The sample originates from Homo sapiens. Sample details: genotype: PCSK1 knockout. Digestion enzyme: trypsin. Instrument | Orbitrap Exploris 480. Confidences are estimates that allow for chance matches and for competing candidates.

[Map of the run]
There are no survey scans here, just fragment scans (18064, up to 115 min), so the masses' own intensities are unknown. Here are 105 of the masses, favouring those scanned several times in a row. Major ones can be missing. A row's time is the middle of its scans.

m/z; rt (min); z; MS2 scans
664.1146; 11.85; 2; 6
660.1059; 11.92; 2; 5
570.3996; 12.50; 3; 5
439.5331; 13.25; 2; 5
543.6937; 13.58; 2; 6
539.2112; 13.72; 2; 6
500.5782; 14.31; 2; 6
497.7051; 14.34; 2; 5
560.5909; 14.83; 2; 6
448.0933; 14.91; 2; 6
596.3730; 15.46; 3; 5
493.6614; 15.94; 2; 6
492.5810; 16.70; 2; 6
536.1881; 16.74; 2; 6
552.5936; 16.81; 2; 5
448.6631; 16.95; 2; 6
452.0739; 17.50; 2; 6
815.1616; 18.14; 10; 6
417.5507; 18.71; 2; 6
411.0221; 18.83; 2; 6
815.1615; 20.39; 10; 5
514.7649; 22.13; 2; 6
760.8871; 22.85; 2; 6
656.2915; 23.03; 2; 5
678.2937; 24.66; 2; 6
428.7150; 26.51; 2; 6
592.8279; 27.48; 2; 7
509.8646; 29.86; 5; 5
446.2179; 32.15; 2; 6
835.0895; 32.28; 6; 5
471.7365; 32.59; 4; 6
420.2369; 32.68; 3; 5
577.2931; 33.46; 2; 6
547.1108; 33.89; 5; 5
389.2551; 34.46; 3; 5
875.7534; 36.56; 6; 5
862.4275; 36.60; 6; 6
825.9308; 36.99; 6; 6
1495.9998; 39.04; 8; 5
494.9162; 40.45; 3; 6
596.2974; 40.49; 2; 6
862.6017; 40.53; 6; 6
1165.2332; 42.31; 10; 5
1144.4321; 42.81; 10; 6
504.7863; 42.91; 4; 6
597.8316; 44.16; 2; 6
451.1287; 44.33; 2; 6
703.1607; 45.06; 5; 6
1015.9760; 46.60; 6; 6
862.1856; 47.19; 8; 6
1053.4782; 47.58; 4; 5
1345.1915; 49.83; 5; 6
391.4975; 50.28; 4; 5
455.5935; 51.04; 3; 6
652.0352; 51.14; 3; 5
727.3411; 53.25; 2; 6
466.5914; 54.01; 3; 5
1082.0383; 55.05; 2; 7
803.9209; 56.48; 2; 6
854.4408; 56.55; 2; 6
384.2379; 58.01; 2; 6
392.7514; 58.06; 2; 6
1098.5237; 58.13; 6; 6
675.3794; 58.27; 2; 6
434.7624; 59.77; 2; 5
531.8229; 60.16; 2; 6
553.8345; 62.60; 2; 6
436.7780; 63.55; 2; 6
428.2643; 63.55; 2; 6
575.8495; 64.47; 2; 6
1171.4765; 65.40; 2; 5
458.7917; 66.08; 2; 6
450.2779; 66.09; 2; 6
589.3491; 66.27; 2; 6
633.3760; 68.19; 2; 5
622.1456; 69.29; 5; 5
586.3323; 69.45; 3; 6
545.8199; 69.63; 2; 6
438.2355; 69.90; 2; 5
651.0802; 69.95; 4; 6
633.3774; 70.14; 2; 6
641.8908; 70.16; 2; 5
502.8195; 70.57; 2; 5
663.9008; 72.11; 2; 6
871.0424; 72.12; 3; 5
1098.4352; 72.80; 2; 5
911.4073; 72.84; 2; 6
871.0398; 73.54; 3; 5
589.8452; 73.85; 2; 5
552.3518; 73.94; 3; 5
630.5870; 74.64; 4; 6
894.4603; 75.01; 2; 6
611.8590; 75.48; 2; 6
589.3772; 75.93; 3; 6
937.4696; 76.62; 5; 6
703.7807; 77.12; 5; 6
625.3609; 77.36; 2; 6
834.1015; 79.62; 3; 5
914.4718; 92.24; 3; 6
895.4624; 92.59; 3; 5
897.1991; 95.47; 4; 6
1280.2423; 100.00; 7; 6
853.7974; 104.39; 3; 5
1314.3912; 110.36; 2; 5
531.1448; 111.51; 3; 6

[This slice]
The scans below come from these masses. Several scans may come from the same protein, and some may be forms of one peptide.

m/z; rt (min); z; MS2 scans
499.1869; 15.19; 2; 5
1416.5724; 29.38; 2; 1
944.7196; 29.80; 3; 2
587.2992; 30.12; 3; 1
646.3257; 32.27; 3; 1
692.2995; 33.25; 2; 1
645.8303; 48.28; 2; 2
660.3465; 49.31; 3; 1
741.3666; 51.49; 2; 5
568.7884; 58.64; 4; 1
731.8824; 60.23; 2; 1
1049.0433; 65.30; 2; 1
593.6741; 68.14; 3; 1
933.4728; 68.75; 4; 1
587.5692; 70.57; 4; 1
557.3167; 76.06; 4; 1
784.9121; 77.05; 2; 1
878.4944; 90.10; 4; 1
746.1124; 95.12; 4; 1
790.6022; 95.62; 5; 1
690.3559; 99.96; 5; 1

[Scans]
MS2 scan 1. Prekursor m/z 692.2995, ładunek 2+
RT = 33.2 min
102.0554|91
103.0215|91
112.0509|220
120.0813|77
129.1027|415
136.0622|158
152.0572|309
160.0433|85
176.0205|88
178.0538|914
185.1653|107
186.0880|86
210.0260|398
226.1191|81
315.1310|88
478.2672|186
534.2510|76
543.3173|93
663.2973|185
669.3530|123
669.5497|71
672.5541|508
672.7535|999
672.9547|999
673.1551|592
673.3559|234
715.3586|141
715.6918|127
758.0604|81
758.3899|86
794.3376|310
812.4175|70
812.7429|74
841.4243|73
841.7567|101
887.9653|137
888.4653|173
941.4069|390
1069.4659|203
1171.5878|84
Fragment assignments: 102.0554 immonium E, 120.0813 immonium F, 186.0880 b3, 315.1310 b4, 534.2510 y4, 663.2973 y5, 794.3376 y6, 941.4069 y7, 1069.4659 y8
Putative IDs:
1. GGAEQFMEETER (99%)
Source protein: T-complex protein 1 subunit eta (CCT7, Q99832)

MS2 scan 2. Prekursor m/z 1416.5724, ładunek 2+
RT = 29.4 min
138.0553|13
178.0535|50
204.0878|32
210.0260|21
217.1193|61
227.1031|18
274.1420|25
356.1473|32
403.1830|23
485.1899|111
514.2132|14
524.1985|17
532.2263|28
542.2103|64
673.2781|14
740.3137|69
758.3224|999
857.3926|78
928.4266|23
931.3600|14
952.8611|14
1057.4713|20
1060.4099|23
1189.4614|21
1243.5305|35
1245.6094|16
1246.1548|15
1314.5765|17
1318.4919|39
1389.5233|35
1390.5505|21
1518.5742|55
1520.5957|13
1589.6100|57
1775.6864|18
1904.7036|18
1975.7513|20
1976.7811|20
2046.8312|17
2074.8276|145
Fragment assignments: 217.1193 y2, 227.1031 PE internal, 274.1420 y3, 356.1473 PEE internal, 403.1830 y4, 485.1899 PEEE internal, 514.2132 y5-18, 532.2263 y5, 542.2103 PEEEG internal, 673.2781 b5, 740.3137 y7-18, 758.3224 y7, 857.3926 y8, 928.4266 y9, 931.3600 b7, 952.8611 b16^2+, 1057.4713 y10, 1060.4099 b8, 1189.4614 b9, 1243.5305 y12, 1314.5765 y13, 1318.4919 b10, 1389.5233 b11, 1518.5742 b12, 1589.6100 b13, 1775.6864 b15, 1904.7036 b16, 1975.7513 b17, 2046.8312 a18, 2074.8276 b18
Putative IDs:
1. REEEEEEEEEAEAGEEAVPEEEGPT (99%)
Source protein: Chromogranin-A (CHGA, P10645)

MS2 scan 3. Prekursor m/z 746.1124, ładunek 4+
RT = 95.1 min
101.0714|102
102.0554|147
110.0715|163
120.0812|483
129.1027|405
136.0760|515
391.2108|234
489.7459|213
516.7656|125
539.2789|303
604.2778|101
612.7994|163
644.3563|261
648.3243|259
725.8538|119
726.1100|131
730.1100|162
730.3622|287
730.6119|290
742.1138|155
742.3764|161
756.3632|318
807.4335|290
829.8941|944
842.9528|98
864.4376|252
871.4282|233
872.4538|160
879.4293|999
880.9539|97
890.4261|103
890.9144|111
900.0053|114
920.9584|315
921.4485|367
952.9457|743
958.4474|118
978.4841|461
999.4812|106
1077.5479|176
Fragment assignments: 101.0714 immonium Q, 120.0812 immonium F, 136.0760 immonium Y, 391.2108 b3, 489.7459 b9^2+, 539.2789 b10^2+, 604.2778 b11-17^2+, 612.7994 b11^2+, 644.3563 b6, 648.3243 y10^2+, 730.1100 p-64^4+, 730.3622 p-64^4+ 13C, 730.6119 p-64^4+ 13C2, 756.3632 y12^2+, 829.8941 y13^2+, 864.4376 b8, 879.4293 y14^2+, 952.9457 y15^2+, 978.4841 b9, 1077.5479 b10
Putative IDs:
1. AYRPGVYGNVM[Oxidation]VFTDWIYRQMRADG (90%)
Source protein: Transmembrane protease serine 2 (TMPRSS2, O15393)

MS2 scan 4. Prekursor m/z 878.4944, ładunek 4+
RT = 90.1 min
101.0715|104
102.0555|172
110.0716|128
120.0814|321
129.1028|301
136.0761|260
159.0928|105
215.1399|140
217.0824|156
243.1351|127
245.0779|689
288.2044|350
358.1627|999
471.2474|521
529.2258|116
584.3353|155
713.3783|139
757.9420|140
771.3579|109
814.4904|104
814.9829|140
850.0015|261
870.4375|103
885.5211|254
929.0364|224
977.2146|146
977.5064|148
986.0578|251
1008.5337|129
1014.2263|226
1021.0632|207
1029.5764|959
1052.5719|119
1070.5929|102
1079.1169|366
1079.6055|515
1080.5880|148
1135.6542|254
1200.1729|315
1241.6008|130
Fragment assignments: 101.0715 immonium Q, 102.0555 immonium E, 215.1399 EL-28 internal, 217.0824 a2, 243.1351 EL internal, 245.0779 b2, 288.2044 y2, 358.1627 b3, 471.2474 b4, 584.3353 b5, 713.3783 b6, 757.9420 y13^2+, 814.4904 y14^2+, 850.0015 y15^2+, 885.5211 y16^2+, 929.0364 y17^2+, 986.0578 y18^2+, 1014.2263 y28^3+, 1021.0632 y19-17^2+, 1029.5764 y19^2+, 1070.5929 y20-17^2+, 1079.1169 y20^2+, 1135.6542 y21^2+, 1200.1729 y22^2+, 1241.6008 b11
Putative IDs:
1. DELILEGNDIELVSNSAALIQQATTVKNKDIR (90%)
Source protein: Large ribosomal subunit protein uL6 (RPL9, P32969)

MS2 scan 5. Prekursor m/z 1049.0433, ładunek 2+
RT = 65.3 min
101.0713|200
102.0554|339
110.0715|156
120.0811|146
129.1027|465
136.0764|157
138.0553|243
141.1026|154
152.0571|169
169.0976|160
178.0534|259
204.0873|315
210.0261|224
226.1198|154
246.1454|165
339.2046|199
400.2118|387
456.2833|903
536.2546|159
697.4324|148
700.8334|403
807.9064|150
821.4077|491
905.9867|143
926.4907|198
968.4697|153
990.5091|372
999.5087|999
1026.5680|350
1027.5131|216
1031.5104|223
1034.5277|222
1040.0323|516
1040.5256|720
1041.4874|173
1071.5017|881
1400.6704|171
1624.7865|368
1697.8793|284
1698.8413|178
Fragment assignments: 101.0713 immonium Q, 102.0554 immonium E, 246.1454 y2, 339.2046 PLQ internal, 400.2118 b3, 456.2833 y4, 536.2546 b9^2+, 697.4324 y7, 700.8334 b12^2+, 821.4077 b15^2+, 990.5091 b18^2+, 1040.0323 p-18^2+, 1040.5256 p-17^2+, 1071.5017 b9, 1400.6704 b12, 1624.7865 b15-17, 1697.8793 y16
Putative IDs:
1. GWRPSSREDSLEAGLPLQV (90%)
Source protein: Chromogranin-A (CHGA, P10645)

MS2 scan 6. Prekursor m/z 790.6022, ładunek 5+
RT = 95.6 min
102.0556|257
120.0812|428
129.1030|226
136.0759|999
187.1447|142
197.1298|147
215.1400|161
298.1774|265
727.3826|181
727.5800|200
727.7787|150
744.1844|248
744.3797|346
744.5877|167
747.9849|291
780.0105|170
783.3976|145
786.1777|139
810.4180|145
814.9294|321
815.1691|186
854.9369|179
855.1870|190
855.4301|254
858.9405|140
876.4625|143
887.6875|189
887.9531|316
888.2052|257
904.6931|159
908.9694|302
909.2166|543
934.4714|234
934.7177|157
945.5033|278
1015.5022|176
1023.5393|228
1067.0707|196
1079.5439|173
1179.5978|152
Fragment assignments: 120.0812 immonium F, 129.1030 y1-18, 136.0759 immonium Y, 187.1447 a2, 197.1298 b2-18, 215.1400 b2, 298.1774 b3-18, 945.5033 y16^2+, 1067.0707 y19^2+, 1179.5978 y32^3+
Putative IDs:
1. LTTPTYGDLN[Deamidated]HLVSATMSGVTTC[Carbamidomethyl]LRFPGQLNADLRK (25%)
2. LTTPTYGDLNHLVSATMSGVTTC[Carbamidomethyl]LRFPGQLNADLRK as its M+1 isotope (25%)
3. another sequence or form (50%)
A deamidated peptide is hard to tell from a heavier isotope of the unmodified one.
Source protein: Tubulin beta chain (TUBB, P07437) (or a close relative), if the peptide is right

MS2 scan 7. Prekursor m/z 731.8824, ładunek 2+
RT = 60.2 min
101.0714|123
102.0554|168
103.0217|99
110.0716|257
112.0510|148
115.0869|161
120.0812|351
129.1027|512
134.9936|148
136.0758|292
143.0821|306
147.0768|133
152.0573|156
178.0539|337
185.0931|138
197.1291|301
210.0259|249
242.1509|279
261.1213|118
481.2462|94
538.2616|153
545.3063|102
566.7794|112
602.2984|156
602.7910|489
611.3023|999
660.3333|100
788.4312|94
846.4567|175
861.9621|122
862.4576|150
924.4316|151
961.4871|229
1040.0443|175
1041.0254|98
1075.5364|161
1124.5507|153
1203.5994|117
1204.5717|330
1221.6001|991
Fragment assignments: 115.0869 a2, 120.0812 immonium F, 143.0821 b2, 147.0768 y2, 185.0931 PS internal, 197.1291 VP internal, 242.1509 b3, 261.1213 y3, 602.2984 y11-18^2+, 602.7910 y11-17^2+, 611.3023 y11^2+, 924.4316 y8, 1124.5507 y10, 1203.5994 y11-18, 1204.5717 y11-17, 1221.6001 y11
Putative IDs:
1. AAVPSIKFC[Carbamidomethyl]LDNGA (85%)
2. another sequence or form (15%)
Source protein: Phosphoglycerate kinase 1 (PGK1, P00558)

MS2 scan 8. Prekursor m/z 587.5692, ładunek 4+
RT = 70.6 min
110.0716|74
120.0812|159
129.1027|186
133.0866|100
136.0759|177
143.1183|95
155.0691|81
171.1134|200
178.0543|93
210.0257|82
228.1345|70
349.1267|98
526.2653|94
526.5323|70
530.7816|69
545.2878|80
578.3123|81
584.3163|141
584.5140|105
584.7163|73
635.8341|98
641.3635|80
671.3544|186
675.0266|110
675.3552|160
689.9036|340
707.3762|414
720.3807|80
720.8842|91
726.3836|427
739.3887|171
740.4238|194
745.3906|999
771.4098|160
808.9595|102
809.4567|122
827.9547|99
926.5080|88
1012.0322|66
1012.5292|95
Fragment assignments: 110.0716 immonium H, 120.0812 immonium F, 143.1183 a2, 171.1134 b2, 228.1345 b3, 530.7816 y19^4+, 675.0266 y18^3+, 675.3552 y18^3+ 13C, 689.9036 y12^2+, 707.3762 y19^3+, 726.3836 y20^3+, 740.4238 y13^2+, 745.3906 y21^3+, 808.9595 y14^2+, 809.4567 y14^2+ 13C, 1012.0322 y18^2+, 1012.5292 y18^2+ 13C
Putative IDs:
1. LGGPGDSFHTPPRSPLSWGLLR (90%)
Source protein: Alpha-L-iduronidase (IDUA, P35475)

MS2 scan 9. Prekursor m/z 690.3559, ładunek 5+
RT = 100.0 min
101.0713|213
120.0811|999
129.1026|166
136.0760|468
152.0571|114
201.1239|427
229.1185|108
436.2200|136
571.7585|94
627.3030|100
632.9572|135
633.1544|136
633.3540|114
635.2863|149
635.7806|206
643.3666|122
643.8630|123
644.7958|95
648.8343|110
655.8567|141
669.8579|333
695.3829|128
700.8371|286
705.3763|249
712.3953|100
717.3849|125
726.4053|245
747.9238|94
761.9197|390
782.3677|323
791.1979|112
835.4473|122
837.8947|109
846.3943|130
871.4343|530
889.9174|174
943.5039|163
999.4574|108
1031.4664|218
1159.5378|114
Fragment assignments: 101.0713 immonium Q, 120.0811 immonium F, 129.1026 y1-18, 136.0760 immonium Y, 201.1239 a2, 229.1185 b2, 436.2200 y7^2+, 571.7585 y9-17^2+, 627.3030 y5, 635.2863 y10-18^2+, 635.7806 y10-17^2+, 669.8579 b12^2+, 700.8371 y11^2+, 726.4053 b13^2+, 761.9197 b14^2+, 782.3677 y12^2+, 835.4473 b15^2+, 837.8947 y13-17^2+, 846.3943 y13^2+, 871.4343 y7, 889.9174 y14^2+, 1031.4664 y8
Putative IDs:
1. DLGEEHFKGLVLIAFSQYLQQC[Carbamidomethyl]PFDEHVK (90%)
Source protein: Albumin (ALB, P02769, Bos taurus), a common contaminant

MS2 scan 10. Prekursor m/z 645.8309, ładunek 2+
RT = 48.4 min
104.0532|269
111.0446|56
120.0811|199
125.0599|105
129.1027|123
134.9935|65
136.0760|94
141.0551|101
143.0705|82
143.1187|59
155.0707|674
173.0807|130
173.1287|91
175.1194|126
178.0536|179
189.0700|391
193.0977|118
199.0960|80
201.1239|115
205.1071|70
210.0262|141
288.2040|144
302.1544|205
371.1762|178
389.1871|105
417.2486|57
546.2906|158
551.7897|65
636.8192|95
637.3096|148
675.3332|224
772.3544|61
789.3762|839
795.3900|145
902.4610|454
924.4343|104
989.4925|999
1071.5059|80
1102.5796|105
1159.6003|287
Fragment assignments: 104.0532 immonium M, 173.1287 LS-28 internal, 175.1194 y1, 189.0700 b2, 201.1239 LS internal, 288.2040 y2, 302.1544 b3, 371.1762 b4-18, 389.1871 b4, 417.2486 y3, 546.2906 y4, 551.7897 y9^2+, 636.8192 p-18^2+, 637.3096 p-17^2+, 675.3332 y5, 772.3544 y6-17, 789.3762 y6, 902.4610 y7, 989.4925 y8, 1102.5796 y9, 1159.6003 y10
Putative IDs:
1. MGLSLNEEEIR (99%)
Source protein: Syntenin-1 (SDCBP, O00560)

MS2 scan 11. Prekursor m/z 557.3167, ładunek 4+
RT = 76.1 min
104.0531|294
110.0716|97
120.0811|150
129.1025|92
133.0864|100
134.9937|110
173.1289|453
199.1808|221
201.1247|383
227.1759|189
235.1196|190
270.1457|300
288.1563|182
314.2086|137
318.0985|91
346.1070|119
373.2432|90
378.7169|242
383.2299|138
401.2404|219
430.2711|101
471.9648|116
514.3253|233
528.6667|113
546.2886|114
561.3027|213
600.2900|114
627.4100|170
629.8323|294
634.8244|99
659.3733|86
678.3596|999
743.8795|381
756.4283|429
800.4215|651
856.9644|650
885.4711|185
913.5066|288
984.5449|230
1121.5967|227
Fragment assignments: 104.0531 immonium M, 110.0716 immonium H, 173.1289 a2, 199.1808 LI-28 internal, 201.1247 b2, 227.1759 LI internal, 235.1196 PH internal, 270.1457 b3-18, 288.1563 b3, 314.2086 SLI internal, 373.2432 a4, 378.7169 y6^2+, 383.2299 b4-18, 401.2404 b4, 514.3253 b5, 546.2886 y4, 561.3027 y9^2+, 600.2900 PHHVE internal, 627.4100 b6, 629.8323 y10^2+, 659.3733 y5, 678.3596 y11^2+, 743.8795 y12^2+, 756.4283 y6, 800.4215 y13^2+, 856.9644 y14^2+, 885.4711 y7, 913.5066 y15^2+, 984.5449 y8, 1121.5967 y9
Putative IDs:
1. LSSLIILMPHHVEPLERLE (99%)
Source protein: Serpin H1 (SERPINH1, P50454)

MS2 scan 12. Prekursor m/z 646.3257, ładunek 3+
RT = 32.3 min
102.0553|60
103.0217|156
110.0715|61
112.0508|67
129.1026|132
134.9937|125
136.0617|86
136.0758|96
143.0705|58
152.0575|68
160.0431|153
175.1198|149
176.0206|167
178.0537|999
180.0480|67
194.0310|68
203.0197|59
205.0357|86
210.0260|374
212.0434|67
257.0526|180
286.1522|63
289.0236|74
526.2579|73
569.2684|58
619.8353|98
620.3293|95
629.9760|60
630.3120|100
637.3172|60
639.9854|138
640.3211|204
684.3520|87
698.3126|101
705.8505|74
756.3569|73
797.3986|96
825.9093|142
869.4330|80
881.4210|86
Fragment assignments: 102.0553 immonium E, 136.0758 immonium Y, 175.1198 y1, 526.2579 y4, 619.8353 y10^2+, 640.3211 p-18^3+, 684.3520 y11^2+, 756.3569 y6, 797.3986 y13^2+, 825.9093 y14^2+, 869.4330 y7
Putative IDs:
1. [Carbamyl]-SRGPEEVNRLTESTYR (80%)
2. another sequence or form (20%)
Source protein: BAR/IMD domain-containing adapter protein 2-like 1 (BAIAP2L1, Q9UHR4), if the peptide is right

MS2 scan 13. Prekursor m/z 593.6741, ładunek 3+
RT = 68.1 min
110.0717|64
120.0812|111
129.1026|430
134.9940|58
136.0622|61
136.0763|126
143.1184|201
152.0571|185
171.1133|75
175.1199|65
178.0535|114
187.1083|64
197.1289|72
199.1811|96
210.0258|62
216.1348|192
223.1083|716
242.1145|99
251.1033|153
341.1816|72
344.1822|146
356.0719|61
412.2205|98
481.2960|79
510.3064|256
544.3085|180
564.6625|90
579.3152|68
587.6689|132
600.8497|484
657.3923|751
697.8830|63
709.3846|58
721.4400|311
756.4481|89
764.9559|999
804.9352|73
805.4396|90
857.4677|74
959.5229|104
Fragment assignments: 136.0763 immonium Y, 143.1184 GL-28 internal, 171.1133 GL internal, 175.1199 y1, 216.1348 SK internal, 223.1083 a2, 251.1033 b2, 481.2960 y12^3+, 510.3064 y13^3+, 544.3085 y9^2+, 564.6625 y14^3+, 579.3152 b5, 587.6689 p-18^3+, 600.8497 y10^2+, 657.3923 y11^2+, 721.4400 y12^2+, 756.4481 y13-17^2+, 764.9559 y13^2+
Putative IDs:
1. SYSKLLC[Carbamidomethyl]GLLAERLR (90%)
Source protein: Macrophage migration inhibitory factor (MIF, P14174)

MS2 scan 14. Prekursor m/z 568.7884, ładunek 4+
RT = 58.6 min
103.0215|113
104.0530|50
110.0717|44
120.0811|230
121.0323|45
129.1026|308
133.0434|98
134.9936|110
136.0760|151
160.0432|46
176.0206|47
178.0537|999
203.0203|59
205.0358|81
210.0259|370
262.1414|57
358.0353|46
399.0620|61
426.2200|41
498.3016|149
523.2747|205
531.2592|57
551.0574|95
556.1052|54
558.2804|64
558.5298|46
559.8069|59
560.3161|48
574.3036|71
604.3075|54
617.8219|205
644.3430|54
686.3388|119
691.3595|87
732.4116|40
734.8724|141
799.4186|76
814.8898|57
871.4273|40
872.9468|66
Fragment assignments: 104.0530 immonium M, 110.0717 immonium H, 120.0811 immonium F, 133.0434 immonium C(cam), 136.0760 immonium Y, 262.1414 y5^2+, 426.2200 y4, 523.2747 y5, 531.2592 b4, 574.3036 y10^2+, 617.8219 y11^2+, 644.3430 b5, 686.3388 y6, 691.3595 y12^2+, 734.8724 y13^2+, 799.4186 y7, 814.8898 y14^2+, 871.4273 y15^2+
Putative IDs:
1. [Carbamyl]-MKVELC[Carbamidomethyl]SFSGYKIYPGHGR (80%)
2. another sequence or form (20%)
Source protein: Large ribosomal subunit protein eL24 (RPL24, P83731), if the peptide is right

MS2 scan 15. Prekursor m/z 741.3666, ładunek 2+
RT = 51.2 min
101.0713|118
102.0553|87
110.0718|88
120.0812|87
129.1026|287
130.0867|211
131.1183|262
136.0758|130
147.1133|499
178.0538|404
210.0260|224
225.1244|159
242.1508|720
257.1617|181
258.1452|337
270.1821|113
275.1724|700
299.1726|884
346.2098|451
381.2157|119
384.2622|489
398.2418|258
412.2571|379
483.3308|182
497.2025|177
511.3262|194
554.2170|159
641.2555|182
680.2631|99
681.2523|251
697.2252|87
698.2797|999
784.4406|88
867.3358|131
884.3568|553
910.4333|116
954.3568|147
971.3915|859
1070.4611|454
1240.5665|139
Fragment assignments: 101.0713 immonium Q, 129.1026 y1-18, 130.0867 y1-17, 147.1133 y1, 225.1244 b2-17, 242.1508 b2, 257.1617 y2-18, 258.1452 y2-17, 270.1821 GIV internal, 275.1724 y2, 299.1726 b3, 346.2098 y3, 384.2622 a4, 398.2418 QGIV internal, 412.2571 b4, 483.3308 a5, 497.2025 y4, 511.3262 b5, 641.2555 y6, 680.2631 y7-18, 681.2523 y7-17, 698.2797 y7, 784.4406 b7, 867.3358 y8-17, 884.3568 y8, 954.3568 y9-17, 971.3915 y9, 1070.4611 y10, 1240.5665 y12
Putative IDs:
1. LQGIVSWGSGC[Trioxidation]AQK (90%)
Source protein: Serine protease 1 (PRSS1, P00760, Bos taurus), a common contaminant

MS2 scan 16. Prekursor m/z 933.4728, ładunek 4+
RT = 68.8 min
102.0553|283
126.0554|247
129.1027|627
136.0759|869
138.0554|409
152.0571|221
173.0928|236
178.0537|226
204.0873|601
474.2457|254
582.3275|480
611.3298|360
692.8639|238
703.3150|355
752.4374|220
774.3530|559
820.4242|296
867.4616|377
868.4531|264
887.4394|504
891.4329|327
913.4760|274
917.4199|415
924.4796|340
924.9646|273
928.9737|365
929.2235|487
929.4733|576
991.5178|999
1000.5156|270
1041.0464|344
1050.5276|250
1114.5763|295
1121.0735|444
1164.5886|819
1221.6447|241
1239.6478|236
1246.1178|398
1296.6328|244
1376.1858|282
Fragment assignments: -
Putative IDs: not identified

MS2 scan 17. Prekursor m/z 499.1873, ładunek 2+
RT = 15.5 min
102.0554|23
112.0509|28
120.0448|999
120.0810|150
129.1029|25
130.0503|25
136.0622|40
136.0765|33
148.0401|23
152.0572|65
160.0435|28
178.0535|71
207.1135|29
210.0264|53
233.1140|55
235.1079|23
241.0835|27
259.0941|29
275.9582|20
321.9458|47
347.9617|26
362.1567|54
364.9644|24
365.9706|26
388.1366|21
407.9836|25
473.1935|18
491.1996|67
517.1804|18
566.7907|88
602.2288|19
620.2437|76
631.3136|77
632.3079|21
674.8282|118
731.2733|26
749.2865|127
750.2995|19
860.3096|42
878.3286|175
Fragment assignments: 102.0554 a1, 120.0810 immonium F, 241.0835 b2-18, 259.0941 b2, 388.1366 b3, 517.1804 b4
Putative IDs:
1. EEEEEDAF (25%)
2. another sequence or form (75%)
Source protein: DNA repair protein complementing XP-C cells (XPC, Q01831), if the peptide is right

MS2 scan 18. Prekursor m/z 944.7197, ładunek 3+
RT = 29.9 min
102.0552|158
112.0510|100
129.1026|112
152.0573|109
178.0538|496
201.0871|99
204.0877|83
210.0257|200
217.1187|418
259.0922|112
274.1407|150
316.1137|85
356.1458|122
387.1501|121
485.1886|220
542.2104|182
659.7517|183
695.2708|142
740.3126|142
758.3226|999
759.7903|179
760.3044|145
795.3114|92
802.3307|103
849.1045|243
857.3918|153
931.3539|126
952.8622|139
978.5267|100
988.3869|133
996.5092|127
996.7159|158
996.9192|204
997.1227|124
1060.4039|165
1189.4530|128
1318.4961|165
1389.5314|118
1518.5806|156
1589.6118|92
Same neutral mass as scan 2, at another charge. The peaks in common include that scan's b11, b12, b13, b16^2+, y2, y3, y7 and y8.
Fragment assignments: 102.0552 y1-18, 201.0871 EA internal, 217.1187 y2, 259.0922 EE internal, 274.1407 y3, 316.1137 GEE internal, 356.1458 PEE internal, 387.1501 EAGE internal, 485.1886 PEEE internal, 542.2104 PEEEG internal, 659.7517 b10^2+, 695.2708 b11^2+, 740.3126 y7-18, 758.3226 y7, 759.7903 b12^2+, 795.3114 b13^2+, 802.3307 b6, 857.3918 y8, 952.8622 b16^2+, 988.3869 b17^2+, 1060.4039 b8, 1189.4530 b9, 1318.4961 b10, 1389.5314 b11, 1518.5806 b12, 1589.6118 b13
Putative IDs:
1. REEEEEEEEEAEAGEEAVPEEEGPT (99%)
Source protein: Chromogranin-A (CHGA, P10645)

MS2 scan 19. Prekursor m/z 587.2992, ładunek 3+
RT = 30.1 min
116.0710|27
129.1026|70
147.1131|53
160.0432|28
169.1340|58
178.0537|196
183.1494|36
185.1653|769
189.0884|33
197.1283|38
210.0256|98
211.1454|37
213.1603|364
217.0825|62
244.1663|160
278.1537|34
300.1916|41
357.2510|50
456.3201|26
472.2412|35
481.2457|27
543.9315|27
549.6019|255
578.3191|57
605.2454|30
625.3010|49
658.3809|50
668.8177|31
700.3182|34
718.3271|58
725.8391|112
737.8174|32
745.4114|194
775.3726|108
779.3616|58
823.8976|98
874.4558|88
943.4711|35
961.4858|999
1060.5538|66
Fragment assignments: 129.1026 y1-18, 147.1131 y1, 183.1494 a2, 211.1454 b2, 278.1537 y2, 549.6019 y15^3+, 625.3010 y11^2+, 668.8177 y12^2+, 725.8391 y13^2+, 775.3726 y14^2+, 779.3616 y7, 823.8976 y15^2+
Putative IDs:
1. LPVNSPMNKGDTEVMK (90%)
Source protein: Chromogranin-A (CHGA, P10645)

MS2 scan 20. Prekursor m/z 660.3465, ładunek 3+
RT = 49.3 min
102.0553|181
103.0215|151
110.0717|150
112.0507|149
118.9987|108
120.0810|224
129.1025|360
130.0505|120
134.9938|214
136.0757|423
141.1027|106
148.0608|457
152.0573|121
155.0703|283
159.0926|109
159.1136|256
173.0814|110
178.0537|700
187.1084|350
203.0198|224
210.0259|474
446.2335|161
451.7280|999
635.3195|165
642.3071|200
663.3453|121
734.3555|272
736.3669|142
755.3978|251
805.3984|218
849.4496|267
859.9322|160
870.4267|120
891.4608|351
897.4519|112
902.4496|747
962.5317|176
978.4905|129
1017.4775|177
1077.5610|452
Fragment assignments: 102.0553 immonium E, 110.0717 immonium H, 130.0505 y1-18, 148.0608 y1, 159.1136 a2, 187.1084 b2, 451.7280 y8^2+, 635.3195 b6, 642.3071 PASKEE internal, 663.3453 PDHVTL internal, 734.3555 y6, 736.3669 b7, 805.3984 y7, 849.4496 b8, 859.9322 b16^2+, 902.4496 y8, 962.5317 b9, 1017.4775 y9, 1077.5610 b10
Putative IDs:
1. VSPDHVTLLDPASKEELE (99%)
Source protein: Epidermal growth factor receptor kinase substrate 8-like protein 1 (EPS8L1, Q8TE68)

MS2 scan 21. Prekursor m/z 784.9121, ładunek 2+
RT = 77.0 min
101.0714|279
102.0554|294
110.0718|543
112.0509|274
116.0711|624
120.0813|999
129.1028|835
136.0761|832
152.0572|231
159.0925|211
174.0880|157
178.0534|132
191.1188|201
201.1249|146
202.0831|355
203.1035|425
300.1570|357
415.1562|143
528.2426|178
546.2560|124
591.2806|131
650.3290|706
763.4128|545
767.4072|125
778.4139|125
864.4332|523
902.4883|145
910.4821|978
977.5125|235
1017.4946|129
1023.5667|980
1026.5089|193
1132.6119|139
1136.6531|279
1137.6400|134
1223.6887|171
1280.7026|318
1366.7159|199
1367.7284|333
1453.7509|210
Fragment assignments: 116.0711 y1, 120.0813 immonium F, 174.0880 a2, 201.1249 SI internal, 202.0831 b2, 203.1035 y2, 415.1562 b5-18, 528.2426 b6-18, 546.2560 b6, 650.3290 y6, 763.4128 y7, 910.4821 y8, 1023.5667 y9, 1132.6119 b11, 1136.6531 y10, 1223.6887 y11, 1280.7026 y12, 1366.7159 b13, 1367.7284 y13, 1453.7509 b14
Putative IDs:
1. NSSGSILFLGRFSSP (99%)
Source protein: Leukocyte elastase inhibitor (SERPINB1, P30740)

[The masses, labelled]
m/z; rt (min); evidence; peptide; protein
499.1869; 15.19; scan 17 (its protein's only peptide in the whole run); EEEEEDAF (only a guess); XPC, if the peptide is right (rests on one peptide)
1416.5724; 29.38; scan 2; REEEEEEEEEAEAGEEAVPEEEGPT; CHGA
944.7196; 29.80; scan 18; REEEEEEEEEAEAGEEAVPEEEGPT; CHGA
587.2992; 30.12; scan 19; LPVNSPMNKGDTEVMK; CHGA
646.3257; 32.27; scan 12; [Carbamyl]-SRGPEEVNRLTESTYR (uncertain); BAIAP2L1, if the peptide is right
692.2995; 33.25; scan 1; GGAEQFMEETER; CCT7
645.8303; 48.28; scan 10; MGLSLNEEEIR; SDCBP
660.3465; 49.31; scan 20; VSPDHVTLLDPASKEELE; EPS8L1
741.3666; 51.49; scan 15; LQGIVSWGSGC[Trioxidation]AQK; PRSS1 of Bos taurus, a contaminant
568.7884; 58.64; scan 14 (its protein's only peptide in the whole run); [Carbamyl]-MKVELC[Carbamidomethyl]SFSGYKIYPGHGR (uncertain); RPL24, if the peptide is right (rests on one peptide)
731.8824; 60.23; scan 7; AAVPSIKFC[Carbamidomethyl]LDNGA; PGK1
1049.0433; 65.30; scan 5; GWRPSSREDSLEAGLPLQV; CHGA
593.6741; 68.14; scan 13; SYSKLLC[Carbamidomethyl]GLLAERLR; MIF
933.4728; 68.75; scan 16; unassigned; -
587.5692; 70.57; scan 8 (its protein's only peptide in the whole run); LGGPGDSFHTPPRSPLSWGLLR; IDUA (rests on one peptide)
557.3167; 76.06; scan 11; LSSLIILMPHHVEPLERLE; SERPINH1
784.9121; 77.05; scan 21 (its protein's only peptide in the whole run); NSSGSILFLGRFSSP; SERPINB1 (rests on one peptide)
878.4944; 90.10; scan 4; DELILEGNDIELVSNSAALIQQATTVKNKDIR; RPL9
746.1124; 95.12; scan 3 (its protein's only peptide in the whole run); AYRPGVYGNVM[Oxidation]VFTDWIYRQMRADG; TMPRSS2 (rests on one peptide)
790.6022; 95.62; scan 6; LTTPTYGDLN[Deamidated]HLVSATMSGVTTC[Carbamidomethyl]LRFPGQLNADLRK (only a guess); TUBB (or a close relative), if the peptide is right
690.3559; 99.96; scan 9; DLGEEHFKGLVLIAFSQYLQQC[Carbamidomethyl]PFDEHVK; ALB of Bos taurus, a contaminant

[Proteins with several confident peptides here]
- Scans 2, 5, 18 and 19: 3 peptides of Chromogranin-A (CHGA, P10645). These scans cover residues 19-34, 227-251 and 393-411 of its 457 residues.